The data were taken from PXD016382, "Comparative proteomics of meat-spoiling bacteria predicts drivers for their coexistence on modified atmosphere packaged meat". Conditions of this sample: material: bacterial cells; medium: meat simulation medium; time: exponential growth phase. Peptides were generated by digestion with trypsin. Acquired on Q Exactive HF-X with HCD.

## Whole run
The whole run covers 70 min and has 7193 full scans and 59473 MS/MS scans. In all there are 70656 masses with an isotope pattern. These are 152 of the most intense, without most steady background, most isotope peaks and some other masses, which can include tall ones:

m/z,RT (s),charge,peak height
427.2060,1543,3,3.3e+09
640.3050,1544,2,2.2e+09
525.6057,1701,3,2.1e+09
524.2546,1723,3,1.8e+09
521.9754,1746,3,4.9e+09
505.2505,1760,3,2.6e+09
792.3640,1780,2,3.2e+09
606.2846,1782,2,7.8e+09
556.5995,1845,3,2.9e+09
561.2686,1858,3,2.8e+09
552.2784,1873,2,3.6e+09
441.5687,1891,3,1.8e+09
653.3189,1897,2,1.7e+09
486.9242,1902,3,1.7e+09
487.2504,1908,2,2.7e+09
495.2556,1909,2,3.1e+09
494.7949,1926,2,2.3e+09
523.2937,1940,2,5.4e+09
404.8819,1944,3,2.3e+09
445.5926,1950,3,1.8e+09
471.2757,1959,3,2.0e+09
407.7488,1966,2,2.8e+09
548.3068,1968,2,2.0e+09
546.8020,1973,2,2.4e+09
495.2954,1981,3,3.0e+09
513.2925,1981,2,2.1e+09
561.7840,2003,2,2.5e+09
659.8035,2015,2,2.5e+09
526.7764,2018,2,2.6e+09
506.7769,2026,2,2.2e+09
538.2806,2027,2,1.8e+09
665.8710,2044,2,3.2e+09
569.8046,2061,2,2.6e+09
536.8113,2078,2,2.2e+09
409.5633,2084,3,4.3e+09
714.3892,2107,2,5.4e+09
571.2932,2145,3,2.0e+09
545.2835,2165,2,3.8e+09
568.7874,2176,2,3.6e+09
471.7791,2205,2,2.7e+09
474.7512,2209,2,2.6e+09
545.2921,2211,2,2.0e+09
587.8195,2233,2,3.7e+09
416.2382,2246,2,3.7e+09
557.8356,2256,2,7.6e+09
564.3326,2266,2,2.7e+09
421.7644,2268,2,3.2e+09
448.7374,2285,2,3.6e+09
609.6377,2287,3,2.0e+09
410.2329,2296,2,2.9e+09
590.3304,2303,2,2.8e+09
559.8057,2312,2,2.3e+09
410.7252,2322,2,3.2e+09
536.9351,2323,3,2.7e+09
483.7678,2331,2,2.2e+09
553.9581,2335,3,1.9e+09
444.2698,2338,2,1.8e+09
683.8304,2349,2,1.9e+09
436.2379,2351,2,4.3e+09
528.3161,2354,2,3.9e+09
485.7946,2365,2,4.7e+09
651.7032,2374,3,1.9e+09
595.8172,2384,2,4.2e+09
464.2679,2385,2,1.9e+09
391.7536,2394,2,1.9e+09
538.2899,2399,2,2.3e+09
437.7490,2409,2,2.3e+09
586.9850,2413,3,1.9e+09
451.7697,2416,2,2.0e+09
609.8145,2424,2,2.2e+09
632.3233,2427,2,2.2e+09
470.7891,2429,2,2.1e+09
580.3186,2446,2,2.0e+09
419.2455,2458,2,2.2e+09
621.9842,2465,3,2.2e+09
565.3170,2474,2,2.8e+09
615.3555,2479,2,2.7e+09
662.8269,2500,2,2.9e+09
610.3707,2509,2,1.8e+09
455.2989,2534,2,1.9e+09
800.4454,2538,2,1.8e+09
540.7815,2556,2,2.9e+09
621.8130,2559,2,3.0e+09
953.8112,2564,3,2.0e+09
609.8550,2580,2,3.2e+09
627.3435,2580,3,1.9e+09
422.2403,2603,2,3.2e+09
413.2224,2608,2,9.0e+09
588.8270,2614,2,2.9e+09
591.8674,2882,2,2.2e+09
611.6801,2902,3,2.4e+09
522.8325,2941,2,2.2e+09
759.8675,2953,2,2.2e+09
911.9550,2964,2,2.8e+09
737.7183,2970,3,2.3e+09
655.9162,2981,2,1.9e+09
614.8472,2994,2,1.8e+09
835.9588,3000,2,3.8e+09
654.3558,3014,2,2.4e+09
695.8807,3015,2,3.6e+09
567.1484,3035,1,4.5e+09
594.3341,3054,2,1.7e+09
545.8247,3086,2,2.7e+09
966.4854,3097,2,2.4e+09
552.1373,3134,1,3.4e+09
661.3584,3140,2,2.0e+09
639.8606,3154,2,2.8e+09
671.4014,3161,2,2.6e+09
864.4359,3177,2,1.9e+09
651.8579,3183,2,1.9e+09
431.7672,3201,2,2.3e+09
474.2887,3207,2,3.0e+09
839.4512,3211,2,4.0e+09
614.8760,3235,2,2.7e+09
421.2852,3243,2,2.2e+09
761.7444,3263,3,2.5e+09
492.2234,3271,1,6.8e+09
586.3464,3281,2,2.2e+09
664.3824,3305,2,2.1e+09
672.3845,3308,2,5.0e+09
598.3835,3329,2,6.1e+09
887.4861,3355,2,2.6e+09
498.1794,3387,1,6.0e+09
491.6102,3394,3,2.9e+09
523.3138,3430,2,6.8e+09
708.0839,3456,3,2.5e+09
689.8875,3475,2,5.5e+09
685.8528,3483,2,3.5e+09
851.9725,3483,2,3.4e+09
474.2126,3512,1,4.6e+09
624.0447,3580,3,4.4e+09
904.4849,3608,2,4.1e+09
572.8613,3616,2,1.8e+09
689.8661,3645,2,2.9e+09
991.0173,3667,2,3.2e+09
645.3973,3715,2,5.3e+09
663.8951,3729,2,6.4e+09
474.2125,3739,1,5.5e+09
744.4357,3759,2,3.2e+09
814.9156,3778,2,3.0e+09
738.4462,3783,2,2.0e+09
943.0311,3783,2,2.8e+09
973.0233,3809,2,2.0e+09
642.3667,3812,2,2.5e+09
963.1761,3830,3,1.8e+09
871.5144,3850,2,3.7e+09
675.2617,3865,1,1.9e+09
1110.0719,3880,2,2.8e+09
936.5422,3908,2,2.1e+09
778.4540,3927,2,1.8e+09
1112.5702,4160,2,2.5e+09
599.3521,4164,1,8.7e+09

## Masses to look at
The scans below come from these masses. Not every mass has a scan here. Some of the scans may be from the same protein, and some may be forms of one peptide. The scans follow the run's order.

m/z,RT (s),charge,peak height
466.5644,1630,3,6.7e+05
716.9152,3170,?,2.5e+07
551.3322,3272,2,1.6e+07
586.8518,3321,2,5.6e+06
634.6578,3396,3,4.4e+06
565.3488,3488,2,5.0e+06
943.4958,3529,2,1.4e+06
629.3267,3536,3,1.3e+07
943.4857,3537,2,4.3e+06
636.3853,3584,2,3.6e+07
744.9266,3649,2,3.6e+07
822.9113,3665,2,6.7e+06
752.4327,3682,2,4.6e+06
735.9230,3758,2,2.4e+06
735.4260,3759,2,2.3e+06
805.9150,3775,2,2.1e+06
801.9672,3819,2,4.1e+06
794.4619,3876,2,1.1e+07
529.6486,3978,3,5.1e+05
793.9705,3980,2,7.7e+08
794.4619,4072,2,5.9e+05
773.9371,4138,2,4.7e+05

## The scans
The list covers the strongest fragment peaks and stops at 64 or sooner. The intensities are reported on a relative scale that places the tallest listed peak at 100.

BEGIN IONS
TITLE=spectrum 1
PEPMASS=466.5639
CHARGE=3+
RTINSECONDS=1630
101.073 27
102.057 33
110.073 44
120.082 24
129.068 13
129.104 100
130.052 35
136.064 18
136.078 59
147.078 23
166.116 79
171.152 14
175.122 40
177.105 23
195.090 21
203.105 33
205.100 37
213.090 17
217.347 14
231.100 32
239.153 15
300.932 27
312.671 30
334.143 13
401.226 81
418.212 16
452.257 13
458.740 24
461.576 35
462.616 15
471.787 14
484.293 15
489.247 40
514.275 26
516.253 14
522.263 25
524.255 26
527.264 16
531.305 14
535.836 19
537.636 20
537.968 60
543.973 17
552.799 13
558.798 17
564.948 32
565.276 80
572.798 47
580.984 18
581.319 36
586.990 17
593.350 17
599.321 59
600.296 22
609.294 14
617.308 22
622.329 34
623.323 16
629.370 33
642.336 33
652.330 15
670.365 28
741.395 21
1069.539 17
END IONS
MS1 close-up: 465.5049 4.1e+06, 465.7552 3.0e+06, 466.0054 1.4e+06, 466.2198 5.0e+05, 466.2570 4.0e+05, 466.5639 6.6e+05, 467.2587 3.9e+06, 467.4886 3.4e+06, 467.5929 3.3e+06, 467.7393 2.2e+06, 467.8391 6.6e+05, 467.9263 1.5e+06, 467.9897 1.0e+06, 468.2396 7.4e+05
Annotation:
175.122: y1
418.212: y3
489.247: y4
617.308: y5
652.330: b5
609.294: y10-NH3(2+)
101.073: Q immonium
102.057: E immonium
120.082: F immonium
136.078: Y immonium
Proposed peptides:
1. YGRQFEQAENR (confidence 90%)

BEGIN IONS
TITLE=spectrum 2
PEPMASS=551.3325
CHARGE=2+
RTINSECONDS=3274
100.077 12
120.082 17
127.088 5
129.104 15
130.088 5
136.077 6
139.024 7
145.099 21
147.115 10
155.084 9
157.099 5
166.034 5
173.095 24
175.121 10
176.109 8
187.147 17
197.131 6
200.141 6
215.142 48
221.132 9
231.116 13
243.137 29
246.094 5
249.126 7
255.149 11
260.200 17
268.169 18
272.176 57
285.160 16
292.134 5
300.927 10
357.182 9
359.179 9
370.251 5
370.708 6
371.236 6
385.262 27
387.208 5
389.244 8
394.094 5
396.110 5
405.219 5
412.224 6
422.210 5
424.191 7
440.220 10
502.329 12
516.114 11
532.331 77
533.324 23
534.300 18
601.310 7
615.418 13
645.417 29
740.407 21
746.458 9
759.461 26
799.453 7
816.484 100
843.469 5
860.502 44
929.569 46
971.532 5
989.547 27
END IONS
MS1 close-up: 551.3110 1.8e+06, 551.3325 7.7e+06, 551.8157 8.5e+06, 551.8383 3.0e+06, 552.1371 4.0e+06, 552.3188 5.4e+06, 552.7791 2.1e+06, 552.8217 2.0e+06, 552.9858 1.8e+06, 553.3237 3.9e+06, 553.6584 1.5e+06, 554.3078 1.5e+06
Annotation:
175.121: y1
272.176: y2
385.262: y3
532.331: y4
645.417: y5
759.461: y6
816.484: y7
929.569: y8
173.095: b2
255.149: y2-NH3
799.453: y7-NH3
155.084: b2-H2O
268.169: b3-H2O
440.220: b5-NH3
145.099: a2
187.147: internal TL-CO
197.131: internal TL-H2O
215.142: internal TL
285.160: internal LGN
120.082: F immonium
Proposed peptides:
1. ATLGNLFIPR (confidence 99%)

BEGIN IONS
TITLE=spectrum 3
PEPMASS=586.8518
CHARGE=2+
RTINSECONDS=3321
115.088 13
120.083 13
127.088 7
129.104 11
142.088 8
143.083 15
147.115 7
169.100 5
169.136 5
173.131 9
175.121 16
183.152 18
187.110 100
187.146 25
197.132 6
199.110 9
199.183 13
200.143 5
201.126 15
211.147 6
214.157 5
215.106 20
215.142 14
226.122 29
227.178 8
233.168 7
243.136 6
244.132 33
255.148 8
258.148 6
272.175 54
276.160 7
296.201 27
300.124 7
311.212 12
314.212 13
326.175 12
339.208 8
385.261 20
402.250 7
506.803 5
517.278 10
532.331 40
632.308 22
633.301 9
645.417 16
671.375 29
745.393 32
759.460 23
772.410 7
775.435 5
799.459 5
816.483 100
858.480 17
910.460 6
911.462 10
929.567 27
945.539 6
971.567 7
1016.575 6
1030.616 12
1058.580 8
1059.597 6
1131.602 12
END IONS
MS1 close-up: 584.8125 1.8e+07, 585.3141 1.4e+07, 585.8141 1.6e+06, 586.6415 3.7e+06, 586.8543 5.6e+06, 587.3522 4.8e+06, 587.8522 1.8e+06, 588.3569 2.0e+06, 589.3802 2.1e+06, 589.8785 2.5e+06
Relative to scan 2, this peptide measures about 71.04 Da heavier. The peaks in common include that scan's y1, y2, y3, y4, y5, y6, y7 and y8. Moved by the same mass: scan 2's b2 to 244.132 (b3 here).
Annotation:
175.121: y1
272.175: y2
385.261: y3
532.331: y4
645.417: y5
759.460: y6
816.483: y7
929.567: y8
1030.616: y9
143.083: b2
244.132: b3
255.148: y2-NH3
799.459: y7-NH3
506.803: y9-H2O(2+)
226.122: b3-H2O
339.208: b4-H2O
115.088: a2
183.152: internal IP-CO
187.146: internal TL-CO
197.132: internal TL-H2O
211.147: internal IP
215.142: internal TL
120.083: F immonium
Proposed peptides:
1. AATLGNLFIPR (confidence 99%)

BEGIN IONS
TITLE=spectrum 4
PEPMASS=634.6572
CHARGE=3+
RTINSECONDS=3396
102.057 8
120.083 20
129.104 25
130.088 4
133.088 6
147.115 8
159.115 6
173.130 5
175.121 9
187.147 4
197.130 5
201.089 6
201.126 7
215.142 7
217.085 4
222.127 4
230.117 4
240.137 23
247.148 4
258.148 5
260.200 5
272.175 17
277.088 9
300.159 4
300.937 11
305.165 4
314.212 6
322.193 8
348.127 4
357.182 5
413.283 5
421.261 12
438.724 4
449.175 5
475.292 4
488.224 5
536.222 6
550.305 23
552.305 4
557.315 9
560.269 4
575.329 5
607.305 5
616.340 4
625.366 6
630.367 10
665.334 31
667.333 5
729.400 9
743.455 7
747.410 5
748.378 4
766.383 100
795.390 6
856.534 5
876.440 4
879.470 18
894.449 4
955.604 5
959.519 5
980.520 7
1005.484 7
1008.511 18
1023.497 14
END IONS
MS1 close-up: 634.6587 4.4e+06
Annotation:
175.121: y1
322.193: y2
421.261: y3
550.305: y4
665.334: y5
766.383: y6
879.470: y7
1008.511: y8
258.148: b2
575.329: b5
747.410: b7
894.449: b8
1023.497: b9
305.165: y2-NH3
748.378: y6-H2O
240.137: b2-H2O
557.315: b5-H2O
729.400: b7-H2O
876.440: b8-H2O
438.724: b8-H2O(2+)
1005.484: b9-H2O
102.057: a1
187.147: internal IT-CO
197.130: internal IT-H2O
215.142: internal IT
217.085: internal TD
247.148: internal VF
277.088: internal M[Oxidation]E
348.127: internal AM[Oxidation]E
449.175: internal TAM[Oxidation]E
120.083: F immonium
Proposed peptides:
1. EKFGITAM[Oxidation]EITDEVFR (confidence 99%)

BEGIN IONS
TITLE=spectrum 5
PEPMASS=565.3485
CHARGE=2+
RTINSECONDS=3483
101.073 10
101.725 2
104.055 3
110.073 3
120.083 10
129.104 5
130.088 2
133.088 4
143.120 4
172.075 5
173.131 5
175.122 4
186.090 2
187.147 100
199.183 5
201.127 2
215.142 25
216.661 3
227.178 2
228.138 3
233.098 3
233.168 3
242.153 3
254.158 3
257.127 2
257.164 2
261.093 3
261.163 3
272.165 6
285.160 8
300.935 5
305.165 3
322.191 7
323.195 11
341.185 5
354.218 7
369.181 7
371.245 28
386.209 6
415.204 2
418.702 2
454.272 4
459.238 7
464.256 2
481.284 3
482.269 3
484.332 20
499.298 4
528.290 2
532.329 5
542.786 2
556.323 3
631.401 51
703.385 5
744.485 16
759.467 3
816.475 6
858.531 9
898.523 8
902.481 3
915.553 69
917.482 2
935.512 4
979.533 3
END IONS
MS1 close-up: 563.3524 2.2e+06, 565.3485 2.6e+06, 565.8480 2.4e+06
Annotation:
371.245: y3
484.332: y4
631.401: y5
744.485: y6
858.531: y7
915.553: y8
215.142: b2
272.165: b3
386.209: b4
499.298: b5
257.164: y2-NH3
354.218: y3-NH3
898.523: y8-NH3
369.181: b4-NH3
481.284: b5-H2O
482.269: b5-NH3
187.147: a2
172.075: internal GN
228.138: internal NL
233.168: internal LF-CO
261.163: internal LF
285.160: internal LGN
120.083: F immonium
Proposed peptides:
1. TLGNLFIPRV (confidence 99%)

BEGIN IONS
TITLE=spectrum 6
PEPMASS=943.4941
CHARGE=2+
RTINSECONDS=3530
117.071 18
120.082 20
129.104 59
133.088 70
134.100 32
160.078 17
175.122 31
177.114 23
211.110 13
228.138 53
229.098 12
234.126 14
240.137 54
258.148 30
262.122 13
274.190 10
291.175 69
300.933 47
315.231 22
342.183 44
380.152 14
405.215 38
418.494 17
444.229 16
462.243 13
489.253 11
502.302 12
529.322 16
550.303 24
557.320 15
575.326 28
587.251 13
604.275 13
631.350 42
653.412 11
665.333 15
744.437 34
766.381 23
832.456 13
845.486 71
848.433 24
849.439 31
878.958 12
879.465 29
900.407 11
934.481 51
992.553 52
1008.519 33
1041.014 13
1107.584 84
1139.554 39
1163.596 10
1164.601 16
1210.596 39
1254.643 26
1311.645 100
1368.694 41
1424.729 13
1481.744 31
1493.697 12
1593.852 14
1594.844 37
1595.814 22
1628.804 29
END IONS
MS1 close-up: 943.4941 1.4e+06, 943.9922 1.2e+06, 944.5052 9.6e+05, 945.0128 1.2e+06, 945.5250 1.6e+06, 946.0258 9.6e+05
Relative to scan 4, this peptide measures about 15.98 Da lighter. Recurring here: that scan's b2, b5, y1, y4, y5, y6, y7 and y8.
Annotation:
175.122: y1
550.303: y4
665.333: y5
766.381: y6
879.465: y7
1008.519: y8
1139.554: y9
1210.596: y10
1311.645: y11
1424.729: y12
1481.744: y13
1628.804: y14
878.958: y15(2+)
258.148: b2
405.215: b3
462.243: b4
575.326: b5
240.137: b2-H2O
444.229: b4-H2O
557.320: b5-H2O
934.481: p-H2O(2+)
120.082: F immonium
Proposed peptides:
1. EKFGITAMEITDEVFR (confidence 90%)

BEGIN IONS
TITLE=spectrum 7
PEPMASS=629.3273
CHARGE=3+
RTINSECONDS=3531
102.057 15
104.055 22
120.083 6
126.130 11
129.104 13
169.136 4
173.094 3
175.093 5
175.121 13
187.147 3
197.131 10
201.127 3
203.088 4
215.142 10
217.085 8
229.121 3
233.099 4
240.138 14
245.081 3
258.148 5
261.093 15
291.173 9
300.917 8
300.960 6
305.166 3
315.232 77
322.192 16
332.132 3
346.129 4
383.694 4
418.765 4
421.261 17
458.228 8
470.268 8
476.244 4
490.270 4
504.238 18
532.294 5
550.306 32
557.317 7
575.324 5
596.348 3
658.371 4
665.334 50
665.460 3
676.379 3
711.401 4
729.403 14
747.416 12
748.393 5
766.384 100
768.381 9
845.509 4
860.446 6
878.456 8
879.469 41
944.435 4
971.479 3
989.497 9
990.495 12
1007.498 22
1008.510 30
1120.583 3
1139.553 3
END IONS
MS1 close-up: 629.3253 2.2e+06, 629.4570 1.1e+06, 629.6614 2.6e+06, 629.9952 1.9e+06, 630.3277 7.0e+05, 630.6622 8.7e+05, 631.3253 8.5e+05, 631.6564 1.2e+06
The same neutral mass as scan 6, at another charge and at about the same time. Recurring here: scan 6's b5, y1, y4, y5, y6, y7, y8 and y9.
Annotation:
175.121: y1
322.192: y2
421.261: y3
550.306: y4
665.334: y5
766.384: y6
383.694: y6(2+)
879.469: y7
1008.510: y8
1139.553: y9
258.148: b2
575.324: b5
676.379: b6
747.416: b7
878.456: b8
1007.498: b9
1120.583: b10
305.166: y2-NH3
532.294: y4-H2O
990.495: y8-H2O
240.138: b2-H2O
557.317: b5-H2O
658.371: b6-H2O
729.403: b7-H2O
860.446: b8-H2O
989.497: b9-H2O
102.057: a1
173.094: internal TA
175.093: internal AM-CO
187.147: internal IT-CO
197.131: internal IT-H2O
201.127: internal EV-CO
203.088: internal AM
215.142: internal IT
217.085: internal TD
229.121: internal EV
233.099: internal ME-CO
245.081: internal DE
261.093: internal ME
332.132: internal AME
346.129: internal TDE
104.055: M immonium
120.083: F immonium
Proposed peptides:
1. EKFGITAMEITDEVFR (confidence 99%)

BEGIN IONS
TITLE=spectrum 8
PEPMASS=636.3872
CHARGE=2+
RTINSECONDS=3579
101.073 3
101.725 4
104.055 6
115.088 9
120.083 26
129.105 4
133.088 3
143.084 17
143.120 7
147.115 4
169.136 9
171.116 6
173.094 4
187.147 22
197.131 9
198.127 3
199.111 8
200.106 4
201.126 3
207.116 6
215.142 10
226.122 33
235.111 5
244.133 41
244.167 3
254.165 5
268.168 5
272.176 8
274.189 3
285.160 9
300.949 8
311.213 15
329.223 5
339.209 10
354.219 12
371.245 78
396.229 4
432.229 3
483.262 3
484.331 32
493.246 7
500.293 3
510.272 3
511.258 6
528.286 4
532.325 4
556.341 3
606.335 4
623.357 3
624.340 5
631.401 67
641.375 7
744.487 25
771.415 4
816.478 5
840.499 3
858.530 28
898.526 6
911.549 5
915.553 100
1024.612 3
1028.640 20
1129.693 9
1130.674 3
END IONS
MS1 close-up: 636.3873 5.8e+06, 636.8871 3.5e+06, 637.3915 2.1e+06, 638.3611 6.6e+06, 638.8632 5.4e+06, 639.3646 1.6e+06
Compared with scan 3, this peptide measures about 99.07 Da heavier. Shared peaks include scan 3's b2 and b3. Moved by the same mass: that scan's y1 to 274.189 (y2 here), y2 to 371.245 (y3 here), y3 to 484.331 (y4 here), y4 to 631.401 (y5 here), y5 to 744.487 (y6 here).
Annotation:
274.189: y2
371.245: y3
484.331: y4
631.401: y5
744.487: y6
858.530: y7
915.553: y8
1028.640: y9
1129.693: y10
143.084: b2
244.133: b3
528.286: b6
641.375: b7
354.219: y3-NH3
898.526: y8-NH3
556.341: y10-H2O(2+)
226.122: b3-H2O
339.209: b4-H2O
396.229: b5-H2O
510.272: b6-H2O
511.258: b6-NH3
623.357: b7-H2O
624.340: b7-NH3
771.415: b8-NH3
115.088: a2
500.293: a6
143.120: internal LG-CO
171.116: internal LG
173.094: internal AT
187.147: internal TL-CO
197.131: internal TL-H2O
215.142: internal TL
254.165: internal PR
285.160: internal LGN
432.229: internal GNLF
120.083: F immonium
Proposed peptides:
1. AATLGNLFIPRV (confidence 99%)

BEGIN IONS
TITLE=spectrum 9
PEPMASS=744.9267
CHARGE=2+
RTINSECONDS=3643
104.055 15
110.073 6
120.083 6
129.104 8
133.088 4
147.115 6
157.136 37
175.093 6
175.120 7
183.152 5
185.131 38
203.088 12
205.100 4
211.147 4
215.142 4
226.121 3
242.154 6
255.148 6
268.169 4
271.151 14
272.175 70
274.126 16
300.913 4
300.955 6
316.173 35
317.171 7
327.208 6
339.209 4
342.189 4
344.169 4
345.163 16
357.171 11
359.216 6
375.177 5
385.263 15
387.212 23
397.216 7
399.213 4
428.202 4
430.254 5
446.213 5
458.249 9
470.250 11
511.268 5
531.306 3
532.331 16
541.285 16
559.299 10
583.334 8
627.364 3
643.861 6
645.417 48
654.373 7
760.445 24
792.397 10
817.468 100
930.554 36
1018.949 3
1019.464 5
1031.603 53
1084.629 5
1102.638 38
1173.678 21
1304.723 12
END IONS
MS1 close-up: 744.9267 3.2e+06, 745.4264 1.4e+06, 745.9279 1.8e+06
Against scan 3, this peptide measures about 316.15 Da heavier. Shared peaks include that scan's y1, y2, y3, y4 and y5.
Annotation:
175.120: y1
272.175: y2
385.263: y3
532.331: y4
645.417: y5
760.445: y6
817.468: y7
930.554: y8
1031.603: y9
1102.638: y10
1173.678: y11
1304.723: y12
185.131: b2
316.173: b3
387.212: b4
458.249: b5
559.299: b6
255.148: y2-NH3
1084.629: y10-H2O
643.861: y12-H2O(2+)
541.285: b6-H2O
654.373: b7-H2O
157.136: a2
359.216: a4
430.254: a5
531.306: a6
175.093: internal MA-CO
183.152: internal IP-CO
203.088: internal MA
211.147: internal IP
215.142: internal TL
274.126: internal MAA
375.177: internal MAAT
104.055: M immonium
120.083: F immonium
Proposed peptides:
1. AIMAATLGN[Deamidated]LFIPR (confidence 99%)

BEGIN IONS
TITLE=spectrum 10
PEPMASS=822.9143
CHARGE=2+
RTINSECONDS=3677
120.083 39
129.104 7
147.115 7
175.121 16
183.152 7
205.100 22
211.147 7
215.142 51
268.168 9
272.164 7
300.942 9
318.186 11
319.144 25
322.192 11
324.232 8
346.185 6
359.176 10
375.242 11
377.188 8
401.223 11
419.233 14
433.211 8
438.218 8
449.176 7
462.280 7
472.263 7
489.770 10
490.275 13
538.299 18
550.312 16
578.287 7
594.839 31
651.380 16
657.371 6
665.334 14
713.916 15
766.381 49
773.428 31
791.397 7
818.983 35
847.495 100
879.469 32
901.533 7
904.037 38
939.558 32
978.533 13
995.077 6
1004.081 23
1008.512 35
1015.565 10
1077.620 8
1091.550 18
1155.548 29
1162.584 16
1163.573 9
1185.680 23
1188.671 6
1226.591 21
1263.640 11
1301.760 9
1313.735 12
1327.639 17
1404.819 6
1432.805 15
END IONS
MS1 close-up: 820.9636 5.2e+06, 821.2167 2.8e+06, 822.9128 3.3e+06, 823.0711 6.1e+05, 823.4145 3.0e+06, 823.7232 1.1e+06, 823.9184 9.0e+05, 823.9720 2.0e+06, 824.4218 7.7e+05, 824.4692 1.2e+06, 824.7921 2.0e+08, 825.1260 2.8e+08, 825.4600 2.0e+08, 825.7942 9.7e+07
Compared with scan 4, this peptide measures about 257.14 Da lighter. Recurring here: that scan's y1, y2, y4, y5, y6, y7 and y8. Moved by the same mass: that scan's b5 to 318.186 (b3 here), b7 to 490.275 (b5 here).
Annotation:
175.121: y1
322.192: y2
550.312: y4
665.334: y5
766.381: y6
879.469: y7
1008.512: y8
1155.548: y9
1226.591: y10
1327.639: y11
205.100: b2
318.186: b3
419.233: b4
490.275: b5
1091.550: y9-CH4SO
1162.584: y10-CH4SO
1263.640: y11-CH4SO
401.223: b4-H2O
472.263: b5-H2O
462.280: a5
272.164: internal GIT
449.176: internal TAM[Oxidation]E
120.083: F immonium
Proposed peptides:
1. FGITAM[Oxidation]EITDEVFR (confidence 99%)

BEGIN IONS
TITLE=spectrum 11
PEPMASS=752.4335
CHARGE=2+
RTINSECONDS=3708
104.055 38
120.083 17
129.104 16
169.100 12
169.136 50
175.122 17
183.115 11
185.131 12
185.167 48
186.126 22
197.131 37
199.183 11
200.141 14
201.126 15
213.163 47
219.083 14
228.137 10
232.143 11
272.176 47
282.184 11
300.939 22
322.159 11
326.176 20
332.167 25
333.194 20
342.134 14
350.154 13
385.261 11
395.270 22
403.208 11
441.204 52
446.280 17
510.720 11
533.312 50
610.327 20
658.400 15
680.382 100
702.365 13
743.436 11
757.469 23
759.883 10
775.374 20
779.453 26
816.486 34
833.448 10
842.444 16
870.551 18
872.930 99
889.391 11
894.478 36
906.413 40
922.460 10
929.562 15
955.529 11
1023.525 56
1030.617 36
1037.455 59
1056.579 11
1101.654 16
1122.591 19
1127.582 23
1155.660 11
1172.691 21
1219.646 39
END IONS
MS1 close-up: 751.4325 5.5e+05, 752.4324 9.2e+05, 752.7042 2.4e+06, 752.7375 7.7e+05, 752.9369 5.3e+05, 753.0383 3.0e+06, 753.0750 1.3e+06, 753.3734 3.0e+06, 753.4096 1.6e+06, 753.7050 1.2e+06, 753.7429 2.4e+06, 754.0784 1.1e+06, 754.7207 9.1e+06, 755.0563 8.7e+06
Compared with scan 9, this peptide measures about 15.01 Da heavier. Shared peaks include that scan's b2, y1, y2 and y3.
Annotation:
175.122: y1
272.176: y2
385.261: y3
816.486: y7
929.562: y8
1030.617: y9
1101.654: y10
1172.691: y11
185.131: b2
332.167: b3
403.208: b4
1155.660: y11-NH3
743.436: p-H2O(2+)
104.055: M immonium
120.083: F immonium
Proposed peptides:
1. AIM[Oxidation]AATLGNLFIPR (confidence 99%)

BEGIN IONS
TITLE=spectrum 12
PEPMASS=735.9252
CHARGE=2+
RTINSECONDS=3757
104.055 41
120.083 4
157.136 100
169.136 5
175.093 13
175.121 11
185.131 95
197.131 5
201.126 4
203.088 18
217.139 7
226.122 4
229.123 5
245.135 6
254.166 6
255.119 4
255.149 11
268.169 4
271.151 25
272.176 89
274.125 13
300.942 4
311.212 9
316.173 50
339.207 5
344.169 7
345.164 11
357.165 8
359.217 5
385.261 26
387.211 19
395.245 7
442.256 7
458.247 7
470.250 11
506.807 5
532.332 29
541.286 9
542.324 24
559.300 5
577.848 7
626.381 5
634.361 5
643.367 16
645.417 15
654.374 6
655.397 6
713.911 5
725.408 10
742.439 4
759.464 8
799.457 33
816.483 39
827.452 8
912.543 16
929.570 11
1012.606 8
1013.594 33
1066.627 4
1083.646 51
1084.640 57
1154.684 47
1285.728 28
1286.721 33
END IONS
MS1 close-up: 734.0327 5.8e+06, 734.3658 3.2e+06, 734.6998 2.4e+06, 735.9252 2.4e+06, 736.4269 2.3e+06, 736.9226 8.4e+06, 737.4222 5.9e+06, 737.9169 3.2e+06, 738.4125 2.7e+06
Annotation: none made
Proposed peptides: no peptide assigned

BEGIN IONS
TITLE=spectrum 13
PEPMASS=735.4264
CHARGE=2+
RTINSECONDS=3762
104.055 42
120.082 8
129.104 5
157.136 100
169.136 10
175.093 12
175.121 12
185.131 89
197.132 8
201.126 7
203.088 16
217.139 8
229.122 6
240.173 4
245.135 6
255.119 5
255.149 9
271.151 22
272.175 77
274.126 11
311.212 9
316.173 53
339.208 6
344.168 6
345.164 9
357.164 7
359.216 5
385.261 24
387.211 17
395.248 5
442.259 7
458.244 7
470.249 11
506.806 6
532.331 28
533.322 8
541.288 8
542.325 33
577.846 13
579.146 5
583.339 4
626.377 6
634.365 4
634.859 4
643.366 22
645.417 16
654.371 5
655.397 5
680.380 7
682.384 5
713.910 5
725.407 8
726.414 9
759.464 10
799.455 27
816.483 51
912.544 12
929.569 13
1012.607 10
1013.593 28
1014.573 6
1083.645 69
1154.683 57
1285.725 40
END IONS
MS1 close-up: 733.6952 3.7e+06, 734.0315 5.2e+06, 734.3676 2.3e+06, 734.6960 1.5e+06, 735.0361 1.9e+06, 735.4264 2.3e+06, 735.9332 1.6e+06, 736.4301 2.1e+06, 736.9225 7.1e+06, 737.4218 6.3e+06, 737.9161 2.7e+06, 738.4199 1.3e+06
Against scan 9, this peptide measures about 19.00 Da lighter. The peaks in common include that scan's b2, b3, b4, y1, y2, y3, y4 and y5. Moved by the same mass: scan 9's y9 to 1012.607, y10 to 1083.645, y11 to 1154.683, y12 to 1285.725.
Annotation:
175.121: y1
272.175: y2
385.261: y3
532.331: y4
645.417: y5
759.464: y6
816.483: y7
929.569: y8
1012.607: y9
506.806: y9(2+)
1083.645: y10
542.325: y10(2+)
1154.683: y11
577.846: y11(2+)
1285.725: y12
643.366: y12(2+)
185.131: b2
316.173: b3
387.211: b4
541.288: b6
654.371: b7
255.149: y2-NH3
799.455: y7-NH3
912.544: y8-NH3
533.322: y10-H2O(2+)
634.365: y12-H2O(2+)
634.859: y12-NH3(2+)
157.136: a2
359.216: a4
626.377: a7
169.136: internal T[Dehydrated]L-CO
175.093: internal MA-CO
197.132: internal T[Dehydrated]L
203.088: internal MA
217.139: internal IM-CO
245.135: internal IM
274.126: internal MAA
339.208: internal AAT[Dehydrated]L
357.164: internal MAAT[Dehydrated]
104.055: M immonium
120.082: F immonium
Proposed peptides:
1. AIMAAT[Dehydrated]LGNLFIPR (confidence 90%)

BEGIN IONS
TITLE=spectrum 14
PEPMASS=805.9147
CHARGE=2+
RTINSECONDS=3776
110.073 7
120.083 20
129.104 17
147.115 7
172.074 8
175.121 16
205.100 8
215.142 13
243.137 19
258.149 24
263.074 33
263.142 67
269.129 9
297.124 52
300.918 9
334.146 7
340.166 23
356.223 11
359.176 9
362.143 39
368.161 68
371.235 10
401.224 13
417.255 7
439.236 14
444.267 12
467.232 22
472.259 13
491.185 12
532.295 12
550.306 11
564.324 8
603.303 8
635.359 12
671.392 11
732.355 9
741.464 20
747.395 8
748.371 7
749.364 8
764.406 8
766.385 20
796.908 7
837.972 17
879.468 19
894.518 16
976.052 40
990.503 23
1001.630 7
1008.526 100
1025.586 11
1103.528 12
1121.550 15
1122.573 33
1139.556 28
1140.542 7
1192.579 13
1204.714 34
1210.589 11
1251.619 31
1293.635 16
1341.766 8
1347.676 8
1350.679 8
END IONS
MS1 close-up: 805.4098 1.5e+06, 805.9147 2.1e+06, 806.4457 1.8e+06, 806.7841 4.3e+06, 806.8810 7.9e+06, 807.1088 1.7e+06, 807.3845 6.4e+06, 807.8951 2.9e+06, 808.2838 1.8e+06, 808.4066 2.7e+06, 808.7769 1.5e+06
Annotation:
175.121: y1
550.306: y4
766.385: y6
879.468: y7
1139.556: y9
1210.589: y10
1293.635: y11
205.100: b2
401.224: b4
472.259: b5
603.303: b6
732.355: b7
532.295: y4-H2O
748.371: y6-H2O
749.364: y6-NH3
990.503: y8-H2O
1121.550: y9-H2O
1192.579: y10-H2O
444.267: a5
796.908: p-H2O(2+)
120.083: F immonium
Proposed peptides:
1. FGIT[Dehydrated]AMEITDEVFR (confidence 45%)
2. FGITAME[Dehydrated]ITDEVFR (confidence 35%)

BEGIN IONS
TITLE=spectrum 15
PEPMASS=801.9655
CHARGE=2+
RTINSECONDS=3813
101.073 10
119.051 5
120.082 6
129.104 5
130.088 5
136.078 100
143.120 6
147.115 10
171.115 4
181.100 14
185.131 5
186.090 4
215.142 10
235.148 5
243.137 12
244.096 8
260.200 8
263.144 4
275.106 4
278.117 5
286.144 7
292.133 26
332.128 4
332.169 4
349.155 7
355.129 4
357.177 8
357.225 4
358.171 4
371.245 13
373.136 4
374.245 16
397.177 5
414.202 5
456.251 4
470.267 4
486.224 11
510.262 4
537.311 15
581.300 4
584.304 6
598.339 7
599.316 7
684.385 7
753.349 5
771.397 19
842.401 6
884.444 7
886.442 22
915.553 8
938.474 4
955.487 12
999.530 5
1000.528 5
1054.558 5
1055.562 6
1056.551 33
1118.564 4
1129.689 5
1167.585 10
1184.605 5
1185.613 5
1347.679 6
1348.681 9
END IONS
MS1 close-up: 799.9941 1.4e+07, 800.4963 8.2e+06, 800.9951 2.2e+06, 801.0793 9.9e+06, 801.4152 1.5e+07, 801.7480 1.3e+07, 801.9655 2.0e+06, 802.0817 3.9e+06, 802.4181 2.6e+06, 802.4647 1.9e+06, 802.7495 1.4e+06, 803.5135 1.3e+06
Compared with scan 11, this peptide measures about 99.06 Da heavier. The peaks in common include scan 11's b2 and b3. Moved by the same mass: that scan's y2 to 371.245 (y3 here), y7 to 915.553 (y8 here), y9 to 1129.689 (y10 here).
Annotation:
371.245: y3
915.553: y8
1129.689: y10
185.131: b2
332.169: b3
120.082: F immonium
Proposed peptides:
1. AIM[Oxidation]AATLGNLFIPRV (confidence 90%)
Probable co-eluting peptide: IEDQLGDLAVYQGLDSFYNLK/3 at m/z 801.08, with y1 147.115, b2 243.137, y2 260.200, y3 374.245, b4 486.224, y4 537.311, b5 599.316, y5 684.385, b8 884.444, y7 886.442, b9 955.487, y8 999.530, b10 1054.558, y9 1056.551, y10 1184.605, y11 1347.679

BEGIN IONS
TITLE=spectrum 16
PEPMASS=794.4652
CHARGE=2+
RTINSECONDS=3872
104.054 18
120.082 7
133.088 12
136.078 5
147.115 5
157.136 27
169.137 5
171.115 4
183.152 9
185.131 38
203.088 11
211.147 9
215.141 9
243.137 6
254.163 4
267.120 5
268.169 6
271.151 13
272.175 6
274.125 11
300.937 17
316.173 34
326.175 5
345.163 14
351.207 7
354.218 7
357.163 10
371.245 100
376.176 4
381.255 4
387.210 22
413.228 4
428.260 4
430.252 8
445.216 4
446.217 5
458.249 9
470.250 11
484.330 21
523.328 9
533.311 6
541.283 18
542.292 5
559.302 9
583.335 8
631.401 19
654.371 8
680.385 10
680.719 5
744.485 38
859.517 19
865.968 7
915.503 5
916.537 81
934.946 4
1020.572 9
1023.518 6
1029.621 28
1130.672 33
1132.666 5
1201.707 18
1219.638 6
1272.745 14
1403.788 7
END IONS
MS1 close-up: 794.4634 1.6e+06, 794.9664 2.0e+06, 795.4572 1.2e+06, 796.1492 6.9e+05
Against scan 9, the neutral mass is about 99.08 Da heavier. Recurring here: scan 9's b2, b3, b4, b5 and b6. Shifted by that mass: scan 9's y2 to 371.245 (y3 here), y3 to 484.330 (y4 here), y4 to 631.401 (y5 here), y5 to 744.485 (y6 here), y6 to 859.517 (y7 here).
Annotation:
371.245: y3
484.330: y4
631.401: y5
744.485: y6
859.517: y7
916.537: y8
1029.621: y9
1130.672: y10
1201.707: y11
1272.745: y12
1403.788: y13
185.131: b2
316.173: b3
387.210: b4
458.249: b5
559.302: b6
354.218: y3-NH3
541.283: b6-H2O
654.371: b7-H2O
157.136: a2
430.252: a5
171.115: internal LG
183.152: internal IP-CO
203.088: internal MA
211.147: internal IP
215.141: internal TL
254.163: internal PR
274.125: internal MAA
104.054: M immonium
120.082: F immonium
Proposed peptides:
1. AIMAATLGN[Deamidated]LFIPRV (confidence 99%)

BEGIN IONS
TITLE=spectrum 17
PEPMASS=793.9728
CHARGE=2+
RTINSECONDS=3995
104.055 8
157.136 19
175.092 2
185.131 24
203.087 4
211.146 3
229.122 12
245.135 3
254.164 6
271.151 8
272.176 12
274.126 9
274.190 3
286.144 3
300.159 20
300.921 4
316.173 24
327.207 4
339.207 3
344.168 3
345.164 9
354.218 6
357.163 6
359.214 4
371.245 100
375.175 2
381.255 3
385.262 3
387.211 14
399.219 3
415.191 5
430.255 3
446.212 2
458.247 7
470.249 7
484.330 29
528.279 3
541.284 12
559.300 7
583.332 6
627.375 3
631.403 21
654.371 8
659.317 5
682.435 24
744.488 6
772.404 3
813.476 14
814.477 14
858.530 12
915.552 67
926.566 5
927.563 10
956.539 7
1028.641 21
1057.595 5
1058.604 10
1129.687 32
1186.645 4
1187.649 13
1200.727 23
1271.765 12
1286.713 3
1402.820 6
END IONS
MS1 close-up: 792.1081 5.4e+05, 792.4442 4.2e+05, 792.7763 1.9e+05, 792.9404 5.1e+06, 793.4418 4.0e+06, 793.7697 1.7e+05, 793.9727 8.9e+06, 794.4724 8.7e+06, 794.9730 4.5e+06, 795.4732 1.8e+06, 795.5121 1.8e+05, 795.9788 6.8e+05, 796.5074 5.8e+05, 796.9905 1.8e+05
Compared with scan 16, the neutral mass is about 0.98 Da lighter. The peaks in common include scan 16's b3, b4, b5, b6, y3, y4, y5 and y6. Moved by the same mass: that scan's y7 to 858.530, y8 to 915.552, y9 to 1028.641, y10 to 1129.687, y11 to 1200.727.
Annotation:
274.190: y2
371.245: y3
484.330: y4
631.403: y5
744.488: y6
858.530: y7
915.552: y8
1028.641: y9
1129.687: y10
1200.727: y11
1271.765: y12
1402.820: y13
185.131: b2
316.173: b3
387.211: b4
458.247: b5
559.300: b6
956.539: b10
354.218: y3-NH3
627.375: y12-H2O(2+)
541.284: b6-H2O
654.371: b7-H2O
157.136: a2
359.214: a4
430.255: a5
175.092: internal MA-CO
203.087: internal MA
211.146: internal IP
245.135: internal IM
254.164: internal PR
274.126: internal MAA
375.175: internal MAAT
104.055: M immonium
Proposed peptides:
1. AIMAATLGNLFIPRV (confidence 99%)

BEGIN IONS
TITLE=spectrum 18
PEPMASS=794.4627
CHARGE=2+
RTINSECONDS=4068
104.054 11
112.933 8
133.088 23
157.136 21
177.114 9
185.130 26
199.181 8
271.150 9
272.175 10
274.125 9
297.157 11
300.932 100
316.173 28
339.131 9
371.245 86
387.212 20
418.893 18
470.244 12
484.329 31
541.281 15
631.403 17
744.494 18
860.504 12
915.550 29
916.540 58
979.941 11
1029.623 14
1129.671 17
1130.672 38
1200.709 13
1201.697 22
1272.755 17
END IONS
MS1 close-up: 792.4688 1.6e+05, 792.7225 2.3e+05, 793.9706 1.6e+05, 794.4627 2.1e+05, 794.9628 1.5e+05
The same precursor as scan 16, but 3 min later. The peaks in common include that scan's y4, y5, y6, y8, y9, y10, y11 and y12.
Annotation:
371.245: y3
484.329: y4
631.403: y5
744.494: y6
916.540: y8
1029.623: y9
1130.672: y10
1201.697: y11
1272.755: y12
185.130: b2
316.173: b3
387.212: b4
541.281: b6-H2O
157.136: a2
274.125: internal MAA
104.054: M immonium
Proposed peptides:
1. AIMAATLGN[Deamidated]LFIPRV (confidence 98%)

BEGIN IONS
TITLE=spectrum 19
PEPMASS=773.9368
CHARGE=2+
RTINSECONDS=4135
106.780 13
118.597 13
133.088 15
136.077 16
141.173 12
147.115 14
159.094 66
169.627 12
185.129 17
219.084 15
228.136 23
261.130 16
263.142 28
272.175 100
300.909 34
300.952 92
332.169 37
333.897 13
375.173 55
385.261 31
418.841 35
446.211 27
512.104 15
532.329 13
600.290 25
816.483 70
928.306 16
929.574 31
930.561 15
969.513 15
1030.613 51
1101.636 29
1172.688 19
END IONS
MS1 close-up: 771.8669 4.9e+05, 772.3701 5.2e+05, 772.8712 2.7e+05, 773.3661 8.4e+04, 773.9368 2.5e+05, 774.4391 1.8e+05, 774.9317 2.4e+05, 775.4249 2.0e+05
Compared with scan 11, this peptide measures about 43.01 Da heavier. The peaks in common include scan 11's y2, y3, y7, y8, y9 and y11. Moved by the same mass: that scan's b2 to 228.136, b3 to 375.173, b4 to 446.211.
Annotation:
272.175: y2
385.261: y3
532.329: y4
816.483: y7
929.574: y8
1030.613: y9
1172.688: y11
228.136: b2
375.173: b3
446.211: b4
600.290: b6-H2O
261.130: internal IM[Oxidation]
332.169: internal IM[Oxidation]A
Proposed peptides:
1. [Carbamyl]-AIM[Oxidation]AATLGNLFIPR (confidence 85%)

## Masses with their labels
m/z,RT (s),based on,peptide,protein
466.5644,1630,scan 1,YGRQFEQAENR,argF
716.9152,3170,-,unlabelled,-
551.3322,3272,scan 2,ATLGNLFIPR,argF
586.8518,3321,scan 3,AATLGNLFIPR,argF
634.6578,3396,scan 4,EKFGITAM[Oxidation]EITDEVFR,argF
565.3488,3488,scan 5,TLGNLFIPRV,argF
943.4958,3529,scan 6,EKFGITAMEITDEVFR,argF
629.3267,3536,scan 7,EKFGITAMEITDEVFR,argF
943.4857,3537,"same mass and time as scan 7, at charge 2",EKFGITAMEITDEVFR,argF
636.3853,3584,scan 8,AATLGNLFIPRV,argF
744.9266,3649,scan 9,AIMAATLGN[Deamidated]LFIPR,argF
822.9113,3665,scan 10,FGITAM[Oxidation]EITDEVFR,argF
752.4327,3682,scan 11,AIM[Oxidation]AATLGNLFIPR,argF
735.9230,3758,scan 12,unlabelled,-
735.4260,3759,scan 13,AIMAAT[Dehydrated]LGNLFIPR,argF
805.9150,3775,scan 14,FGIT[Dehydrated]AMEITDEVFR (only a guess),"argF, if the peptide is right"
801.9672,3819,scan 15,AIM[Oxidation]AATLGNLFIPRV,argF
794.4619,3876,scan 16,AIMAATLGN[Deamidated]LFIPRV,argF
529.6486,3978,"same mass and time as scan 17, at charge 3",AIMAATLGNLFIPRV,argF
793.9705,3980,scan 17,AIMAATLGNLFIPRV,argF
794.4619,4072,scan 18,AIMAATLGN[Deamidated]LFIPRV,argF
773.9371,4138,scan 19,[Carbamyl]-AIM[Oxidation]AATLGNLFIPR,argF

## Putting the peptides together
- Scans 1, 2, 3, 4, 5, 6, 7, 8, 9, 10, 11, 13, 15, 16, 17, 18 and 19: 9 peptides of Ornithine carbamoyltransferase (argF, A0AAW8R9Z6). These scans cover residues 290-305, 308-318 and 324-338 of its 338 residues. Scan 14 may belong here too.